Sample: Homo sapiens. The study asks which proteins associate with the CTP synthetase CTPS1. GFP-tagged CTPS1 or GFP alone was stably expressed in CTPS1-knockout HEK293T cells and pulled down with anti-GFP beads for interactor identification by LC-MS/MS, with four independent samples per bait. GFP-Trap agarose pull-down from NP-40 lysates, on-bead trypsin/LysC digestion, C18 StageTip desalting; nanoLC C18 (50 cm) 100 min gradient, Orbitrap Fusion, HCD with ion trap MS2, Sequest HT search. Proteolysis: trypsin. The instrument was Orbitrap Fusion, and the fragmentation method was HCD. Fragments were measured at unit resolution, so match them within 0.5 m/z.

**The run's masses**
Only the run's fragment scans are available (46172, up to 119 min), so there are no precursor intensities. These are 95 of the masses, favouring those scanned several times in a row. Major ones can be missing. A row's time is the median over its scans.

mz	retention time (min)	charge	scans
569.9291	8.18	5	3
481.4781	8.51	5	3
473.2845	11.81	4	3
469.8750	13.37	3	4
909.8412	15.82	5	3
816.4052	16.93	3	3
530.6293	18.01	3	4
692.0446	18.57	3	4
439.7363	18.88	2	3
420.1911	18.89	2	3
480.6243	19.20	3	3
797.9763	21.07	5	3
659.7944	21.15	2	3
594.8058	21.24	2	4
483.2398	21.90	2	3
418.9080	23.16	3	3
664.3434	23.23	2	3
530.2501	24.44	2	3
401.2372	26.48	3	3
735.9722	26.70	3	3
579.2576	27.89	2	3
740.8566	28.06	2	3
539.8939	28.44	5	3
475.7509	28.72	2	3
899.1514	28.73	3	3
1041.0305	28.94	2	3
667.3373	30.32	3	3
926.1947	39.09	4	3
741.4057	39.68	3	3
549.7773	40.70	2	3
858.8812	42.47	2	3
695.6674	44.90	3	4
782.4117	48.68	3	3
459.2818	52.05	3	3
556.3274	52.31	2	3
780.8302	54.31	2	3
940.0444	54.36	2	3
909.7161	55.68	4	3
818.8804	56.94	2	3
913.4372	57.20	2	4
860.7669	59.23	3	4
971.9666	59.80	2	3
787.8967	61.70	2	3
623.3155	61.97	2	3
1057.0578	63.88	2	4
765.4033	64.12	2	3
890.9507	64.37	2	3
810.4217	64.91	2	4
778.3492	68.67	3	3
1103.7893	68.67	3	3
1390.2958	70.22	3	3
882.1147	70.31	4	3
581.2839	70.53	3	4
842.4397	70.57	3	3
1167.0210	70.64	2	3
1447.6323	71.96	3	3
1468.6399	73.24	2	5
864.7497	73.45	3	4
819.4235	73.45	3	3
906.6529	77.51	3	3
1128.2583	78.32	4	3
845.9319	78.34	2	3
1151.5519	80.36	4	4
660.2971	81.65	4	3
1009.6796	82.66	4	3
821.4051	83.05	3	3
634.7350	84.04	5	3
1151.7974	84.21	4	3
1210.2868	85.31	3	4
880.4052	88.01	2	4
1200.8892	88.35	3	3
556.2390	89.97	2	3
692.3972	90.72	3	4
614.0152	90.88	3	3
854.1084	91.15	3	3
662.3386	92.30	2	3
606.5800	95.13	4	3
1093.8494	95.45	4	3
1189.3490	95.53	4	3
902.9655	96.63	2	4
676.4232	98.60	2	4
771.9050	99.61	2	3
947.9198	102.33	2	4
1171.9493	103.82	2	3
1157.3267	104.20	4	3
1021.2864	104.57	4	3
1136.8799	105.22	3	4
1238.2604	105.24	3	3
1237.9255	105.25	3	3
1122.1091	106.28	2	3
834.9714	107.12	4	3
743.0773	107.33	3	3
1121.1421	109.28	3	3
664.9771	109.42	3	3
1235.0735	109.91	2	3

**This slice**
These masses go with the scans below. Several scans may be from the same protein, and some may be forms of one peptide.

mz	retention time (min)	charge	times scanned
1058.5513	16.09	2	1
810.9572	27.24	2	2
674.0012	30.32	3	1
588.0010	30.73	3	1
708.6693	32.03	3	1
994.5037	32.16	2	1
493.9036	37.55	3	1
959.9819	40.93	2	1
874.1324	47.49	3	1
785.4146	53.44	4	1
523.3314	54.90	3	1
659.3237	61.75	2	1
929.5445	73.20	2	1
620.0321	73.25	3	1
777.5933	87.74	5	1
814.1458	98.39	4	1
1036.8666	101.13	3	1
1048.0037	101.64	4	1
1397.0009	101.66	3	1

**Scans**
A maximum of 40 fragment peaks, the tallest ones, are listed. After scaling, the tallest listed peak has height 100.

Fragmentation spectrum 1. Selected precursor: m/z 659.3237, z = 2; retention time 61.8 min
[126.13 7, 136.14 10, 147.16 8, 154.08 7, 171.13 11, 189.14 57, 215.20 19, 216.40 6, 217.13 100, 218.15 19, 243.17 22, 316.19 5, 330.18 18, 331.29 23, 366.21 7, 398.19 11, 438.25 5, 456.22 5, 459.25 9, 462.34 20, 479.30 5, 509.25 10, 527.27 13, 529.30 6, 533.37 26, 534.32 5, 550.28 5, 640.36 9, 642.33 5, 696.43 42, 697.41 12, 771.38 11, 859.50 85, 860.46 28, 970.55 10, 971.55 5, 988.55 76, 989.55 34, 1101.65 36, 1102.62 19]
Peak annotations: Y immonium 136.14, y1 147.16, a2 189.14, b2 217.13, b3 330.18, y3 331.29, b4 459.25, y4 462.34, y5 533.37, y5 isotope 534.32, y6 696.43, y6 isotope 697.41, y7 859.50, y7 isotope 860.46, y8-H2O 970.55, y8 988.55, y8 isotope 989.55, y9 1101.65, y9 isotope 1102.62
Possible sequences:
1. SEIEYYAMLAK (very strong)
From: Large ribosomal subunit protein eL30 (RPL30, P62888)

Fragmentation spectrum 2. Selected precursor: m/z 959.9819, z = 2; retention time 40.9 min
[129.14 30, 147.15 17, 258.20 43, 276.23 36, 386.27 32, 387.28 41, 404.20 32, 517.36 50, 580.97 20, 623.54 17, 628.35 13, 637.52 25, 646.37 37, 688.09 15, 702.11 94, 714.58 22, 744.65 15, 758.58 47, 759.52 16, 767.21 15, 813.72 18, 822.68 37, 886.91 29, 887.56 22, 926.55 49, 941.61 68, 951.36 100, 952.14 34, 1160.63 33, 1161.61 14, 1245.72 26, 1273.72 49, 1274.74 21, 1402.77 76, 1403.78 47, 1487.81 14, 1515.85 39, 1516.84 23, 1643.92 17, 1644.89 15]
Peak annotations: y1-H2O 129.14, y1 147.15, y2-H2O 258.20, y2 276.23, y3-H2O 386.27, y3-NH3 387.28, y3 404.20, y4 517.36, b9++ 580.97, y5-H2O or b10-H2O++ 628.35, b10++ 637.52, y5 646.37, b11++ 702.11, y11++ 714.58, b12++ 758.58, y6 759.52, b13-H2O++ 813.72, b13++ 822.68, y14++ or b14++ 886.91, b7 926.55, p-H2O++ 951.36, b9 1160.63, b9 isotope 1161.61, a10 1245.72, b10 1273.72, b10 isotope 1274.74, b11 1402.77, b11 isotope 1403.78, a12 1487.81, b12 1515.85, b12 isotope 1516.84, b13 1643.92, b13 isotope 1644.89
Possible sequences:
1. FTKDRYDSFIELQEK (very strong)
From: Phenylalanine--tRNA ligase beta subunit (FARSB, Q9NSD9)

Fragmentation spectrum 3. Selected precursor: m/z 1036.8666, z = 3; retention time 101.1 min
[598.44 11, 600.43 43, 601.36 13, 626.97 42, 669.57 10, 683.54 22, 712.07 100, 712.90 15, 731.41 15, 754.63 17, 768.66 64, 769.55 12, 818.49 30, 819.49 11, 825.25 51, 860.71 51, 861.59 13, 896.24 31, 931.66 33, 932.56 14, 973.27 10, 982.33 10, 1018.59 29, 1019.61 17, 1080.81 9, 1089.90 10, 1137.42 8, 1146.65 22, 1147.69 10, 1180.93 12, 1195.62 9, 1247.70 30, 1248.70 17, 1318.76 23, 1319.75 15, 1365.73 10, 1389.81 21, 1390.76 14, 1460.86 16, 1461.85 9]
Peak annotations: b12++ 598.44, y6 600.43, y6 isotope 601.36, b13++ 626.97, b14++ 683.54, b15++ 712.07, y7 731.41, b16++ 768.66, y8 818.49, y8 isotope 819.49, b17++ 825.25, b18++ 860.71, b19++ 896.24, y9 or b20++ 931.66, b21++ 982.33, y10 1018.59, y10 isotope 1019.61, b23-H2O++ 1080.81, b23++ 1089.90, b24-H2O++ 1137.42, y11 1146.65, y11 isotope 1147.69, b12 1195.62, y12 1247.70, y12 isotope 1248.70, y13 1318.76, y13 isotope 1319.75, b14 1365.73, y14 1389.81, y14 isotope 1390.76, y15 1460.86, y15 isotope 1461.85
Possible sequences:
1. DSQGHGRDLSAAGIGLLAAATQSLSMPASLGR (strong)
From: Matrin-3 (MATR3, P43243)

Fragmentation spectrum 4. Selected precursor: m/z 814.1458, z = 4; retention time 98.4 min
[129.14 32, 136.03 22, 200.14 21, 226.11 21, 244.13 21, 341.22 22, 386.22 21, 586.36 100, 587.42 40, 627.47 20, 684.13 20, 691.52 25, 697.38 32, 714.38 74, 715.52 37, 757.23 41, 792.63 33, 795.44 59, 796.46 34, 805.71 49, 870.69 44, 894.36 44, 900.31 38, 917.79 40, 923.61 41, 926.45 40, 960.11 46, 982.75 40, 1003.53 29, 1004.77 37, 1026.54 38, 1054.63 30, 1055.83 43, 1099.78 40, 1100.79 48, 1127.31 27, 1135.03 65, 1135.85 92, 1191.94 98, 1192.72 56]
Peak annotations: y1-H2O 129.14, Y immonium 136.03, b3-H2O 226.11, b3 or y2-H2O 244.13, b4-H2O 341.22, y20+++ 757.23, y23+++ 870.69, y7 894.36, y17++ 982.75, y18++ 1055.83, y19++ 1099.78, y20++ 1135.03, y21++ 1191.94
Possible sequences:
1. GDADQASNILASFGLSARDLDELSRYPEDK (strong)
From: Matrin-3 (MATR3, P43243)

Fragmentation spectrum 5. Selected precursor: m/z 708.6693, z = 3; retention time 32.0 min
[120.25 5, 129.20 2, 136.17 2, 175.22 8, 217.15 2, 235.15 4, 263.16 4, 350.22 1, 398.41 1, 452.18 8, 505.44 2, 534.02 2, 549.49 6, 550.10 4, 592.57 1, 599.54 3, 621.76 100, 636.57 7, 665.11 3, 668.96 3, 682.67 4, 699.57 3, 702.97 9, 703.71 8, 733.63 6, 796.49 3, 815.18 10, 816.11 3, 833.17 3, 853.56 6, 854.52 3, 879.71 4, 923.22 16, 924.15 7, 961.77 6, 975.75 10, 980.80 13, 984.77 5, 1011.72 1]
Peak annotations: Y immonium 136.17, y1 175.22, a2 235.15, b2 263.16, b3 350.22, y12+++ 452.18, y9++ 505.44, y11++ 599.54, y16+++ 621.76, b10++ 636.57, b11++ 665.11, y6 699.57, p-H2O+++ 702.97, y7 796.49, y14-NH3++ 815.18, y8 853.56, y8 isotope 854.52, y16-NH3++ 923.22, b17++ 975.75, y17-NH3++ 980.80
Possible sequences:
1. FDSEYERMGRGPGPLQER (very strong)
From: Matrin-3 (MATR3, P43243)

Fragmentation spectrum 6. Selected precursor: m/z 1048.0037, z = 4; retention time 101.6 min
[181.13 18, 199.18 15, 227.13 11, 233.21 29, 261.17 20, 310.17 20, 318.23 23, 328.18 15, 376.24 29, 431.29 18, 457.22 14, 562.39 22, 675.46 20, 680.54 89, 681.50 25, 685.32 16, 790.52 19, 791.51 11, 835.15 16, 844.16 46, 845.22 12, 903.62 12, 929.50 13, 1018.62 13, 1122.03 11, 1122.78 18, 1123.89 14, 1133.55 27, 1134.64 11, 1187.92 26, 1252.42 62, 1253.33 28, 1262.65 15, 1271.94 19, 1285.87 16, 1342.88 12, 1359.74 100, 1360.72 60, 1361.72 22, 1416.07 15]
Peak annotations: a2 233.21, y2 or b2 261.17, y3 318.23, b3 376.24, y4 431.29, y5 562.39, y6 675.46, y12++ 680.54, y7 790.52, y7 isotope 791.51, b22+++ or y15-H2O++ 835.15, y15++ 844.16, y8 903.62, y9 1018.62, y10 1133.55, y10 isotope 1134.64, b21++ or y21++ 1187.92, b22++ 1252.42, y11 1262.65, y34+++ 1271.94, y12 1359.74, y12 isotope 1360.72, b25++ 1416.07
Possible sequences:
1. IFDIDEAEEGVKDLKIESDVQEPTEPEDDLDIMLGNK (strong)
From: Eukaryotic translation initiation factor 2 subunit 2 (EIF2S2, P20042)

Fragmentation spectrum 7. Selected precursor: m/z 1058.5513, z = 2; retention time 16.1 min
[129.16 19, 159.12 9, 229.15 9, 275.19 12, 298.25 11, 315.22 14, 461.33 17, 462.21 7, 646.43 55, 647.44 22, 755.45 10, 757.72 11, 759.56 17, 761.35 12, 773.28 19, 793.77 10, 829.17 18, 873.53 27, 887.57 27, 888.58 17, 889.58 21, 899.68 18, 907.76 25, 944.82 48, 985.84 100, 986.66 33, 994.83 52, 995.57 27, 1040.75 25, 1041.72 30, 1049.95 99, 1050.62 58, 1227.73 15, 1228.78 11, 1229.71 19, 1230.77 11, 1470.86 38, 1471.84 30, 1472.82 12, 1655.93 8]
Peak annotations: y1-H2O 129.16, W immonium 159.12, b2 229.15, y2 275.19, y3 461.33, y3 isotope 462.21, y5 646.43, y5 isotope 647.44, y13++ 757.72, b6 759.56, y6 761.35, b7 887.57, b7 isotope 888.58, y8 889.58, y16++ 944.82, b17++ 985.84, p-H2O++ 1049.95, b10 1227.73, b10 isotope 1228.78, y11 1229.71, y11 isotope 1230.77, b13 1470.86, b13 isotope 1471.84, b15 1655.93
Possible sequences:
1. VEFNIRKPNEGADGQWKK (very strong)
From: SERPINE1 mRNA-binding protein 1 (SERBP1, Q8NC51)

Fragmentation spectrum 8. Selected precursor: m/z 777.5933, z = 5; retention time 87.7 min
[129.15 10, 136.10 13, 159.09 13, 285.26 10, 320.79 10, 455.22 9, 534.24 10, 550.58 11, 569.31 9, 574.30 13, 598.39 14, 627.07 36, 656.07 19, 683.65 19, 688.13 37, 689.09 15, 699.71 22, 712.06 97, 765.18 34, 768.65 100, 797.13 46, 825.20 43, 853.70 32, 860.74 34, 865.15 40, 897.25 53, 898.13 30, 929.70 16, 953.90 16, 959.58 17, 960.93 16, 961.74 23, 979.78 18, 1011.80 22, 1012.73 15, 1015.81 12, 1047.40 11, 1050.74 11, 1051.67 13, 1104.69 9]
Peak annotations: b12++ 598.39, b13++ 627.07, b14++ 683.65, y13++ 688.13, b15++ 712.06, b16++ 768.65, y15++ 797.13, b17++ 825.20, y16++ 853.70, b18++ 860.74, y27+++ or y17++ 897.25, y18++ 960.93, y19++ 1011.80, y20++ 1047.40
Possible sequences:
1. DSQGHGRDLSAAGIGLLAAATQSLSMPASLGRM(ox)NQGTAR as its M+1 isotope (moderate)
2. DSQGHGRDLSAAGIGLLAAATQSLSM(ox)PASLGRMNQGTAR as its M+1 isotope (very weak)
Positional isomers that this scan does not fully resolve.
From: Matrin-3 (MATR3, P43243)

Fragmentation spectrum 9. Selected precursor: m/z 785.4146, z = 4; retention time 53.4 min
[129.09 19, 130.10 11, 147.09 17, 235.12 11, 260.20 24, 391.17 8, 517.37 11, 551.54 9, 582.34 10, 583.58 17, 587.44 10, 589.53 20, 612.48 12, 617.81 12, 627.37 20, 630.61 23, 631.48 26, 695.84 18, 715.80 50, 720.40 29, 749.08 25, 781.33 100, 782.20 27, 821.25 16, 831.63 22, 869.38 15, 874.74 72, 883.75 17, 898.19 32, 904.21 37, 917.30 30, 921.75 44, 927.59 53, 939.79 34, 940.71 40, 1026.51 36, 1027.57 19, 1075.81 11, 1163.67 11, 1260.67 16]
Peak annotations: y1-H2O 129.09, y1 147.09, a2 235.12, y2 260.20, b3 391.17, y5 517.37, y11++ 582.34, b15+++ 589.53, b16+++ 627.37, y23+++ 831.63, b15++ 883.75, b24+++ or y17-H2O++ 904.21, y25+++ 917.30, b25+++ 927.59, b16++ or y9 939.79, y10 1026.51, y10 isotope 1027.57, y11 1163.67, y12 1260.67
Possible sequences:
1. FDQKQELGRVIHLSNLPHSGYSDSAVLK (strong)
From: Matrin-3 (MATR3, P43243)

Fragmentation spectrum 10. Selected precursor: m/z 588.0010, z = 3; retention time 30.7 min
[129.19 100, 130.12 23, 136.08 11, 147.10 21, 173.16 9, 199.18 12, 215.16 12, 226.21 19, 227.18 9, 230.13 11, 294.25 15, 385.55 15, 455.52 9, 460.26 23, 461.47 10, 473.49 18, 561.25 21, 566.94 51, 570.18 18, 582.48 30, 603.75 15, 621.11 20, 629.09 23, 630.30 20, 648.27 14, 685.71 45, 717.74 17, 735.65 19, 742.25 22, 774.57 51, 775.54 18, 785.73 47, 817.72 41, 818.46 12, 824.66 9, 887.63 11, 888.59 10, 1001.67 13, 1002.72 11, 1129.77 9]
Peak annotations: y1-H2O 129.19, y1 147.10, b2-NH3 199.18, b4++ 230.13, y2 294.25, b11++ 629.09, b12++ 685.71, y12++ 717.74, y14++ 817.72
Possible sequences:
1. KSLESINSRLQLVM(ox)K (very strong)
From: Large ribosomal subunit protein eL30 (RPL30, P62888)

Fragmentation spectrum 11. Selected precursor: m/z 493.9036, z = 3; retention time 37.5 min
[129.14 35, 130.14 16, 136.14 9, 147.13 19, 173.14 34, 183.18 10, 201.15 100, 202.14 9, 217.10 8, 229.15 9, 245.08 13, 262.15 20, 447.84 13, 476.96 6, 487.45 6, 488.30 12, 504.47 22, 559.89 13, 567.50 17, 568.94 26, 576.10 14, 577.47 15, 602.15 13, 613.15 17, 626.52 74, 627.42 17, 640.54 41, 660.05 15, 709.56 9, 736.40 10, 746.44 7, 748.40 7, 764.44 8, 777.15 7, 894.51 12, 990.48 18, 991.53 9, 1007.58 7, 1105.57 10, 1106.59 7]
Peak annotations: y1-H2O 129.14, Y immonium 136.14, y1 147.13, a2 201.15, b2 229.15, y2-NH3 or y4++ 245.08, y2 262.15, y7++ 447.84, y4 488.30, y8++ 504.47, y9-H2O++ 559.89, y9++ 568.94, y10++ 626.52, y7 894.51, y8-NH3 990.48, y8-NH3 isotope 991.53, y8 1007.58
Possible sequences:
1. DLDELSRYPEDK (very strong)
From: Matrin-3 (MATR3, P43243)

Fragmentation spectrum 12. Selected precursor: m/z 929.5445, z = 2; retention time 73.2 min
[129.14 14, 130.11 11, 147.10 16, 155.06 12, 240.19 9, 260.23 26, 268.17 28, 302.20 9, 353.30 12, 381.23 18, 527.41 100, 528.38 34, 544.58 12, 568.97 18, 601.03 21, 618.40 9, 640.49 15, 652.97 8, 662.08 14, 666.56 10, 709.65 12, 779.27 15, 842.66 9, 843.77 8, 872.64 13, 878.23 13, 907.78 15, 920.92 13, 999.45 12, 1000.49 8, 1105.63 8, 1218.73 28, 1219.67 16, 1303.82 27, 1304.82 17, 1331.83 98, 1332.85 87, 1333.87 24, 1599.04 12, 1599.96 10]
Peak annotations: y1-H2O 129.14, y1 147.10, b2-H2O 155.06, y2 260.23, b3 302.20, y5 527.41, y5 isotope 528.38, y6 640.49, b12++ 666.56, y14++ 779.27, p-H2O++ 920.92, b10 1105.63, b11 1218.73, b11 isotope 1219.67, a12 1303.82, b12 1331.83, b12 isotope 1332.85, b15 1599.04, b15 isotope 1599.96
Possible sequences:
1. TAEFQVARTTLLPGLLK (strong)
From: Phenylalanine--tRNA ligase beta subunit (FARSB, Q9NSD9)

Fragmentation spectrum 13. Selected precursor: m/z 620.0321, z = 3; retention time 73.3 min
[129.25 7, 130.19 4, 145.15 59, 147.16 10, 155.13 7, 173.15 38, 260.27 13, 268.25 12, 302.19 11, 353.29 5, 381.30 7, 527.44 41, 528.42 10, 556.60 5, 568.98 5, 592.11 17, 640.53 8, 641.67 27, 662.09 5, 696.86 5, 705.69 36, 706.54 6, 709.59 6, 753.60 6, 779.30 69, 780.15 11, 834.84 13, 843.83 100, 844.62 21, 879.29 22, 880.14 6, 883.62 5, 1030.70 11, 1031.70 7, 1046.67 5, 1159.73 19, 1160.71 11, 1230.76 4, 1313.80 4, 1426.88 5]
Same neutral mass as scan 12, in a different charge state and at about the same time. The peaks in common include scan 12's b3, y1, y2, y5, y6 and y14++.
Peak annotations: y1-H2O 129.25, a2 145.15, y1 147.16, b2-H2O 155.13, b2 173.15, y2 260.27, b3 302.19, y5 527.44, y5 isotope 528.42, y10++ 556.60, y11++ 592.11, y6 640.53, y12++ 641.67, y13++ 705.69, y7 753.60, y14++ 779.30, y15++ 843.83, y16++ 879.29, b12-H2O 1313.80
Possible sequences:
1. TAEFQVARTTLLPGLLK (very strong)
From: Phenylalanine--tRNA ligase beta subunit (FARSB, Q9NSD9)

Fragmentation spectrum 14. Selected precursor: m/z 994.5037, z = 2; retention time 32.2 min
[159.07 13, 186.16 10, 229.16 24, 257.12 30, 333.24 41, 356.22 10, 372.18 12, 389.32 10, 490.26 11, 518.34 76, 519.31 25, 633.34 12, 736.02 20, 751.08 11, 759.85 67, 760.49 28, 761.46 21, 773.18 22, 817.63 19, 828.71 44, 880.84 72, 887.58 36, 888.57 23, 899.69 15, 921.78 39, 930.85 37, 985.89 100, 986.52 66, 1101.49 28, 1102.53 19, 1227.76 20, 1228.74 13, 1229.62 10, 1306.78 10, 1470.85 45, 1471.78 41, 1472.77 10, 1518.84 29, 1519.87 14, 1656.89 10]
Against scan 7, the neutral mass is about 128.10 Da lighter. The peaks in common include that scan's b2, b7, b10 and b13. Moved by the same mass, divided by the ion's charge: scan 7's b17++ to 921.78 (b16++ here), y3 to 333.24 (y2 here), y5 to 518.34 (y4 here), y6 to 633.34 (y5 here), y8 to 761.46 (y7 here).
Peak annotations: W immonium 159.07, b2 229.16, y2 333.24, b4 490.26, y4 518.34, y4 isotope 519.31, y5 633.34, b13++ 736.02, y7 761.46, b15++ 828.71, y15++ 880.84, b7 887.58, b7 isotope 888.57, b16++ 921.78, p-H2O++ 985.89, y10 1101.49, y10 isotope 1102.53, b10 1227.76, b10 isotope 1228.74, y11 1229.62, b13 1470.85, b13 isotope 1471.78
Possible sequences:
1. VEFNIRKPNEGADGQWK (very strong)
From: SERPINE1 mRNA-binding protein 1 (SERBP1, Q8NC51)

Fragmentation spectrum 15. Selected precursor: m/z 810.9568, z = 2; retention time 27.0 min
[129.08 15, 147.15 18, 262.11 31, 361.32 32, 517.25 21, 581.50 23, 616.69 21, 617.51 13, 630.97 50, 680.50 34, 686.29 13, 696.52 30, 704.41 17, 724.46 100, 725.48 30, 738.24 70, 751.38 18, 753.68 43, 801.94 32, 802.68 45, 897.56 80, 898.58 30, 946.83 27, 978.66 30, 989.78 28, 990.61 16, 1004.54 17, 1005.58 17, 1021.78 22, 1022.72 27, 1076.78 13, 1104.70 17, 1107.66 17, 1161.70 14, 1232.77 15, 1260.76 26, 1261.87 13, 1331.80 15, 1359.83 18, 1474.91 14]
Peak annotations: y1-H2O 129.08, y1 147.15, y2 262.11, y3 361.32, y5 517.25, b11++ 581.50, b12++ 630.97, b13++ 680.50, a6 696.52, b6 724.46, b6 isotope 725.48, b14++ 738.24, y14++ 753.68, p-H2O++ 801.94, y9 897.56, y9 isotope 898.58, b9 1005.58, b10 1104.70, y11 1107.66, b11 1161.70, a12 1232.77, b12 1260.76, b12 isotope 1261.87, y13-H2O or a13 1331.80, b13 1359.83, b14 1474.91
Possible sequences:
1. DRKNPLPPSVGVVDK (very strong)
From: SERPINE1 mRNA-binding protein 1 (SERBP1, Q8NC51)

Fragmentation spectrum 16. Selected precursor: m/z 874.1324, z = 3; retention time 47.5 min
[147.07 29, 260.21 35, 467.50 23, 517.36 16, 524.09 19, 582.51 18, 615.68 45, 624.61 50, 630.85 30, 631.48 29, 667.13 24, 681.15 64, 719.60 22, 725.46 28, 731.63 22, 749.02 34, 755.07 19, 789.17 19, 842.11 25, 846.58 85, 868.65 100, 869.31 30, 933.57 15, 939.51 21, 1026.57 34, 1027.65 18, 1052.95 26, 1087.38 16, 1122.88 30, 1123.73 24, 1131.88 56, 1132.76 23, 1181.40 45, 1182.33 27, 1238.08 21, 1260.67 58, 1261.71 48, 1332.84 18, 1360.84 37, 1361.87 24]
Relative to scan 9, this peptide measures about 518.25 Da lighter. Shared peaks include that scan's y1, y2, y5, y10, y11++ and y12. Shifted by that mass, divided by the ion's charge: that scan's b15++ to 624.61 (b11++ here), b25+++ to 755.07 (b21+++ here).
Peak annotations: y1 147.07, y2 260.21, b8++ 467.50, y5 517.36, b9++ 524.09, y11++ 582.51, b11++ 624.61, y12++ 630.85, b12++ 681.15, y7 719.60, b21+++ 755.07, b8 933.57, y9 939.51, y10 1026.57, y10 isotope 1027.65, b19++ 1052.95, b21++ 1131.88, b22++ 1181.40, y12 1260.67, y12 isotope 1261.71, a12 1332.84, b12 1360.84, b12 isotope 1361.87
Possible sequences:
1. QELGRVIHLSNLPHSGYSDSAVLK (very strong)
From: Matrin-3 (MATR3, P43243)

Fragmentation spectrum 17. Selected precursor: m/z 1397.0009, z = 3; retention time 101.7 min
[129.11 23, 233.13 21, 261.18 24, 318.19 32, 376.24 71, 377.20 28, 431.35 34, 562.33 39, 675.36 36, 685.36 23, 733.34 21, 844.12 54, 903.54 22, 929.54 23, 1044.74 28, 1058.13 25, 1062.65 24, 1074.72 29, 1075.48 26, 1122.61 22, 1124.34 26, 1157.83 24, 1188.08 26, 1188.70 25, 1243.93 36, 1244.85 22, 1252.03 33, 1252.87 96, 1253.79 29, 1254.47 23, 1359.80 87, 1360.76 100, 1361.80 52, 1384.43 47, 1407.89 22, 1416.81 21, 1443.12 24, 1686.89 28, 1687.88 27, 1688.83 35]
Same neutral mass as scan 6, at another charge and at about the same time. Recurring here: scan 6's b22++, y3, y4, y5, y6, y8, y12 and y15++.
Peak annotations: y1-H2O 129.11, a2 233.13, y2 or b2 261.18, y3 318.19, b3 376.24, y4 431.35, y5 562.33, y6 675.36, b6 733.34, y15++ 844.12, y8 903.54, b28+++ 1058.13, b9 1062.65, y22++ 1243.93, b22++ 1252.03, y12 1359.80, y15 1686.89, y15 isotope 1687.88
Possible sequences:
1. IFDIDEAEEGVKDLKIESDVQEPTEPEDDLDIMLGNK (strong)
From: Eukaryotic translation initiation factor 2 subunit 2 (EIF2S2, P20042)

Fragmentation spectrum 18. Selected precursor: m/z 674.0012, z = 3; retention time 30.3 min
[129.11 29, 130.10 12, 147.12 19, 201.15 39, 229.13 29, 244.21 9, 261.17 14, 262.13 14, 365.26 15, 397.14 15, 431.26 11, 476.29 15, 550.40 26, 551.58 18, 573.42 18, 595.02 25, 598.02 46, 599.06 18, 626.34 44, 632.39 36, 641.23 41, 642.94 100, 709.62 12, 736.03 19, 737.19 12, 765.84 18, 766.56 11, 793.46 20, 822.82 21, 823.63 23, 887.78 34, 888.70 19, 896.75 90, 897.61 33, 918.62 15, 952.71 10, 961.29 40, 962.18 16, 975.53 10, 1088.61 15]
Relative to scan 14, the neutral mass is about 31.99 Da heavier. Shared peaks include scan 14's b2 and b13++. Moved by the same mass, divided by the ion's charge: that scan's y2 to 365.26, y4 to 550.40, y7 to 793.46, y15++ to 896.75.
Peak annotations: y1-H2O 129.11, y1 147.12, a2 201.15, b2 229.13, y2 365.26, y7++ 397.14, y3-NH3 476.29, y4 550.40, y15+++ 598.02, y16+++ 641.23, b11++ 642.94, y12++ 709.62, b13++ 736.03, y13++ 765.84, y7 793.46, y14++ 822.82, b7 or y15-H2O++ 887.78, y15++ 896.75, y16++ 961.29
Possible sequences:
1. VEFNIRKPNEGADGQW(diox)K (strong)
From: SERPINE1 mRNA-binding protein 1 (SERBP1, Q8NC51)

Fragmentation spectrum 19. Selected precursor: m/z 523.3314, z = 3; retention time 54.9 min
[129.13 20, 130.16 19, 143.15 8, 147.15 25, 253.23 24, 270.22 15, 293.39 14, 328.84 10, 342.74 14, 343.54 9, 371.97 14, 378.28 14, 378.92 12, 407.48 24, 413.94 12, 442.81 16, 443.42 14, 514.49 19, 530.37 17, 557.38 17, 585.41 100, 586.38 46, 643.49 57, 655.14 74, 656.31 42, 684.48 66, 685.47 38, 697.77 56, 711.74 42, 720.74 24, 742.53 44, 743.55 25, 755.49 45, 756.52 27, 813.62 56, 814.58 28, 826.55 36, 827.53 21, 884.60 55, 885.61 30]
Peak annotations: y1-H2O 129.13, y1 147.15, b2-NH3 253.23, b2 270.22, b5++ 293.39, y9+++ 328.84, b6++ 342.74, y6++ 371.97, b7++ 378.28, y7++ 407.48, b8++ 413.94, y8++ 442.81, b4 514.49, y4 530.37, a5 557.38, b5 585.41, b5 isotope 586.38, y5 643.49, b12++ 655.14, b6 684.48, b6 isotope 685.47, b13++ 711.74, y6 742.53, y6 isotope 743.55, b7 755.49, b7 isotope 756.52, y7 813.62, y7 isotope 814.58, b8 826.55, b8 isotope 827.53, y8 884.60, y8 isotope 885.61
Possible sequences:
1. IRPFAVAAVLRNIK (very strong)
From: Phenylalanine--tRNA ligase beta subunit (FARSB, Q9NSD9)

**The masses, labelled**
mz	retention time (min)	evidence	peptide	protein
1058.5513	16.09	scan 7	VEFNIRKPNEGADGQWKK	SERBP1
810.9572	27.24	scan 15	DRKNPLPPSVGVVDK	SERBP1
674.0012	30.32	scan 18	VEFNIRKPNEGADGQW(diox)K	SERBP1
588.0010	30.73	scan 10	KSLESINSRLQLVM(ox)K	RPL30
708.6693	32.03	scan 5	FDSEYERMGRGPGPLQER	MATR3
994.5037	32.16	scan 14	VEFNIRKPNEGADGQWK	SERBP1
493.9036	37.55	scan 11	DLDELSRYPEDK	MATR3
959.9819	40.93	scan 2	FTKDRYDSFIELQEK	FARSB
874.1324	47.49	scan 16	QELGRVIHLSNLPHSGYSDSAVLK	MATR3
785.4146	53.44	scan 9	FDQKQELGRVIHLSNLPHSGYSDSAVLK	MATR3
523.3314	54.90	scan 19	IRPFAVAAVLRNIK	FARSB
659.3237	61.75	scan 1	SEIEYYAMLAK	RPL30
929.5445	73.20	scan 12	TAEFQVARTTLLPGLLK	FARSB
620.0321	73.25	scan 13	TAEFQVARTTLLPGLLK	FARSB
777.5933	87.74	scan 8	DSQGHGRDLSAAGIGLLAAATQSLSMPASLGRM(ox)NQGTAR as its M+1 isotope (site uncertain)	MATR3
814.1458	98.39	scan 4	GDADQASNILASFGLSARDLDELSRYPEDK	MATR3
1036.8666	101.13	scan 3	DSQGHGRDLSAAGIGLLAAATQSLSMPASLGR	MATR3
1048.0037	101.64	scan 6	IFDIDEAEEGVKDLKIESDVQEPTEPEDDLDIMLGNK	EIF2S2
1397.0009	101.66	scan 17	IFDIDEAEEGVKDLKIESDVQEPTEPEDDLDIMLGNK	EIF2S2

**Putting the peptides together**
- Scans 1 and 10: 2 peptides of Large ribosomal subunit protein eL30 (RPL30, P62888). These scans cover residues 9-23 and 58-68 of its 115 residues.
- Scans 2, 12, 13 and 19: 3 peptides of Phenylalanine--tRNA ligase beta subunit (FARSB, Q9NSD9). These scans cover residues 117-145 and 444-460 of its 589 residues.
- Scans 3, 4, 5, 8, 9, 11 and 16: 7 peptides of Matrin-3 (MATR3, P43243). These scans cover residues 13-51, 103-132, 246-263 and 488-515 of its 847 residues.
- Scans 7, 14, 15 and 18: 3 peptides of SERPINE1 mRNA-binding protein 1 (SERBP1, Q8NC51). These scans cover residues 77-91 and 304-321 of its 408 residues.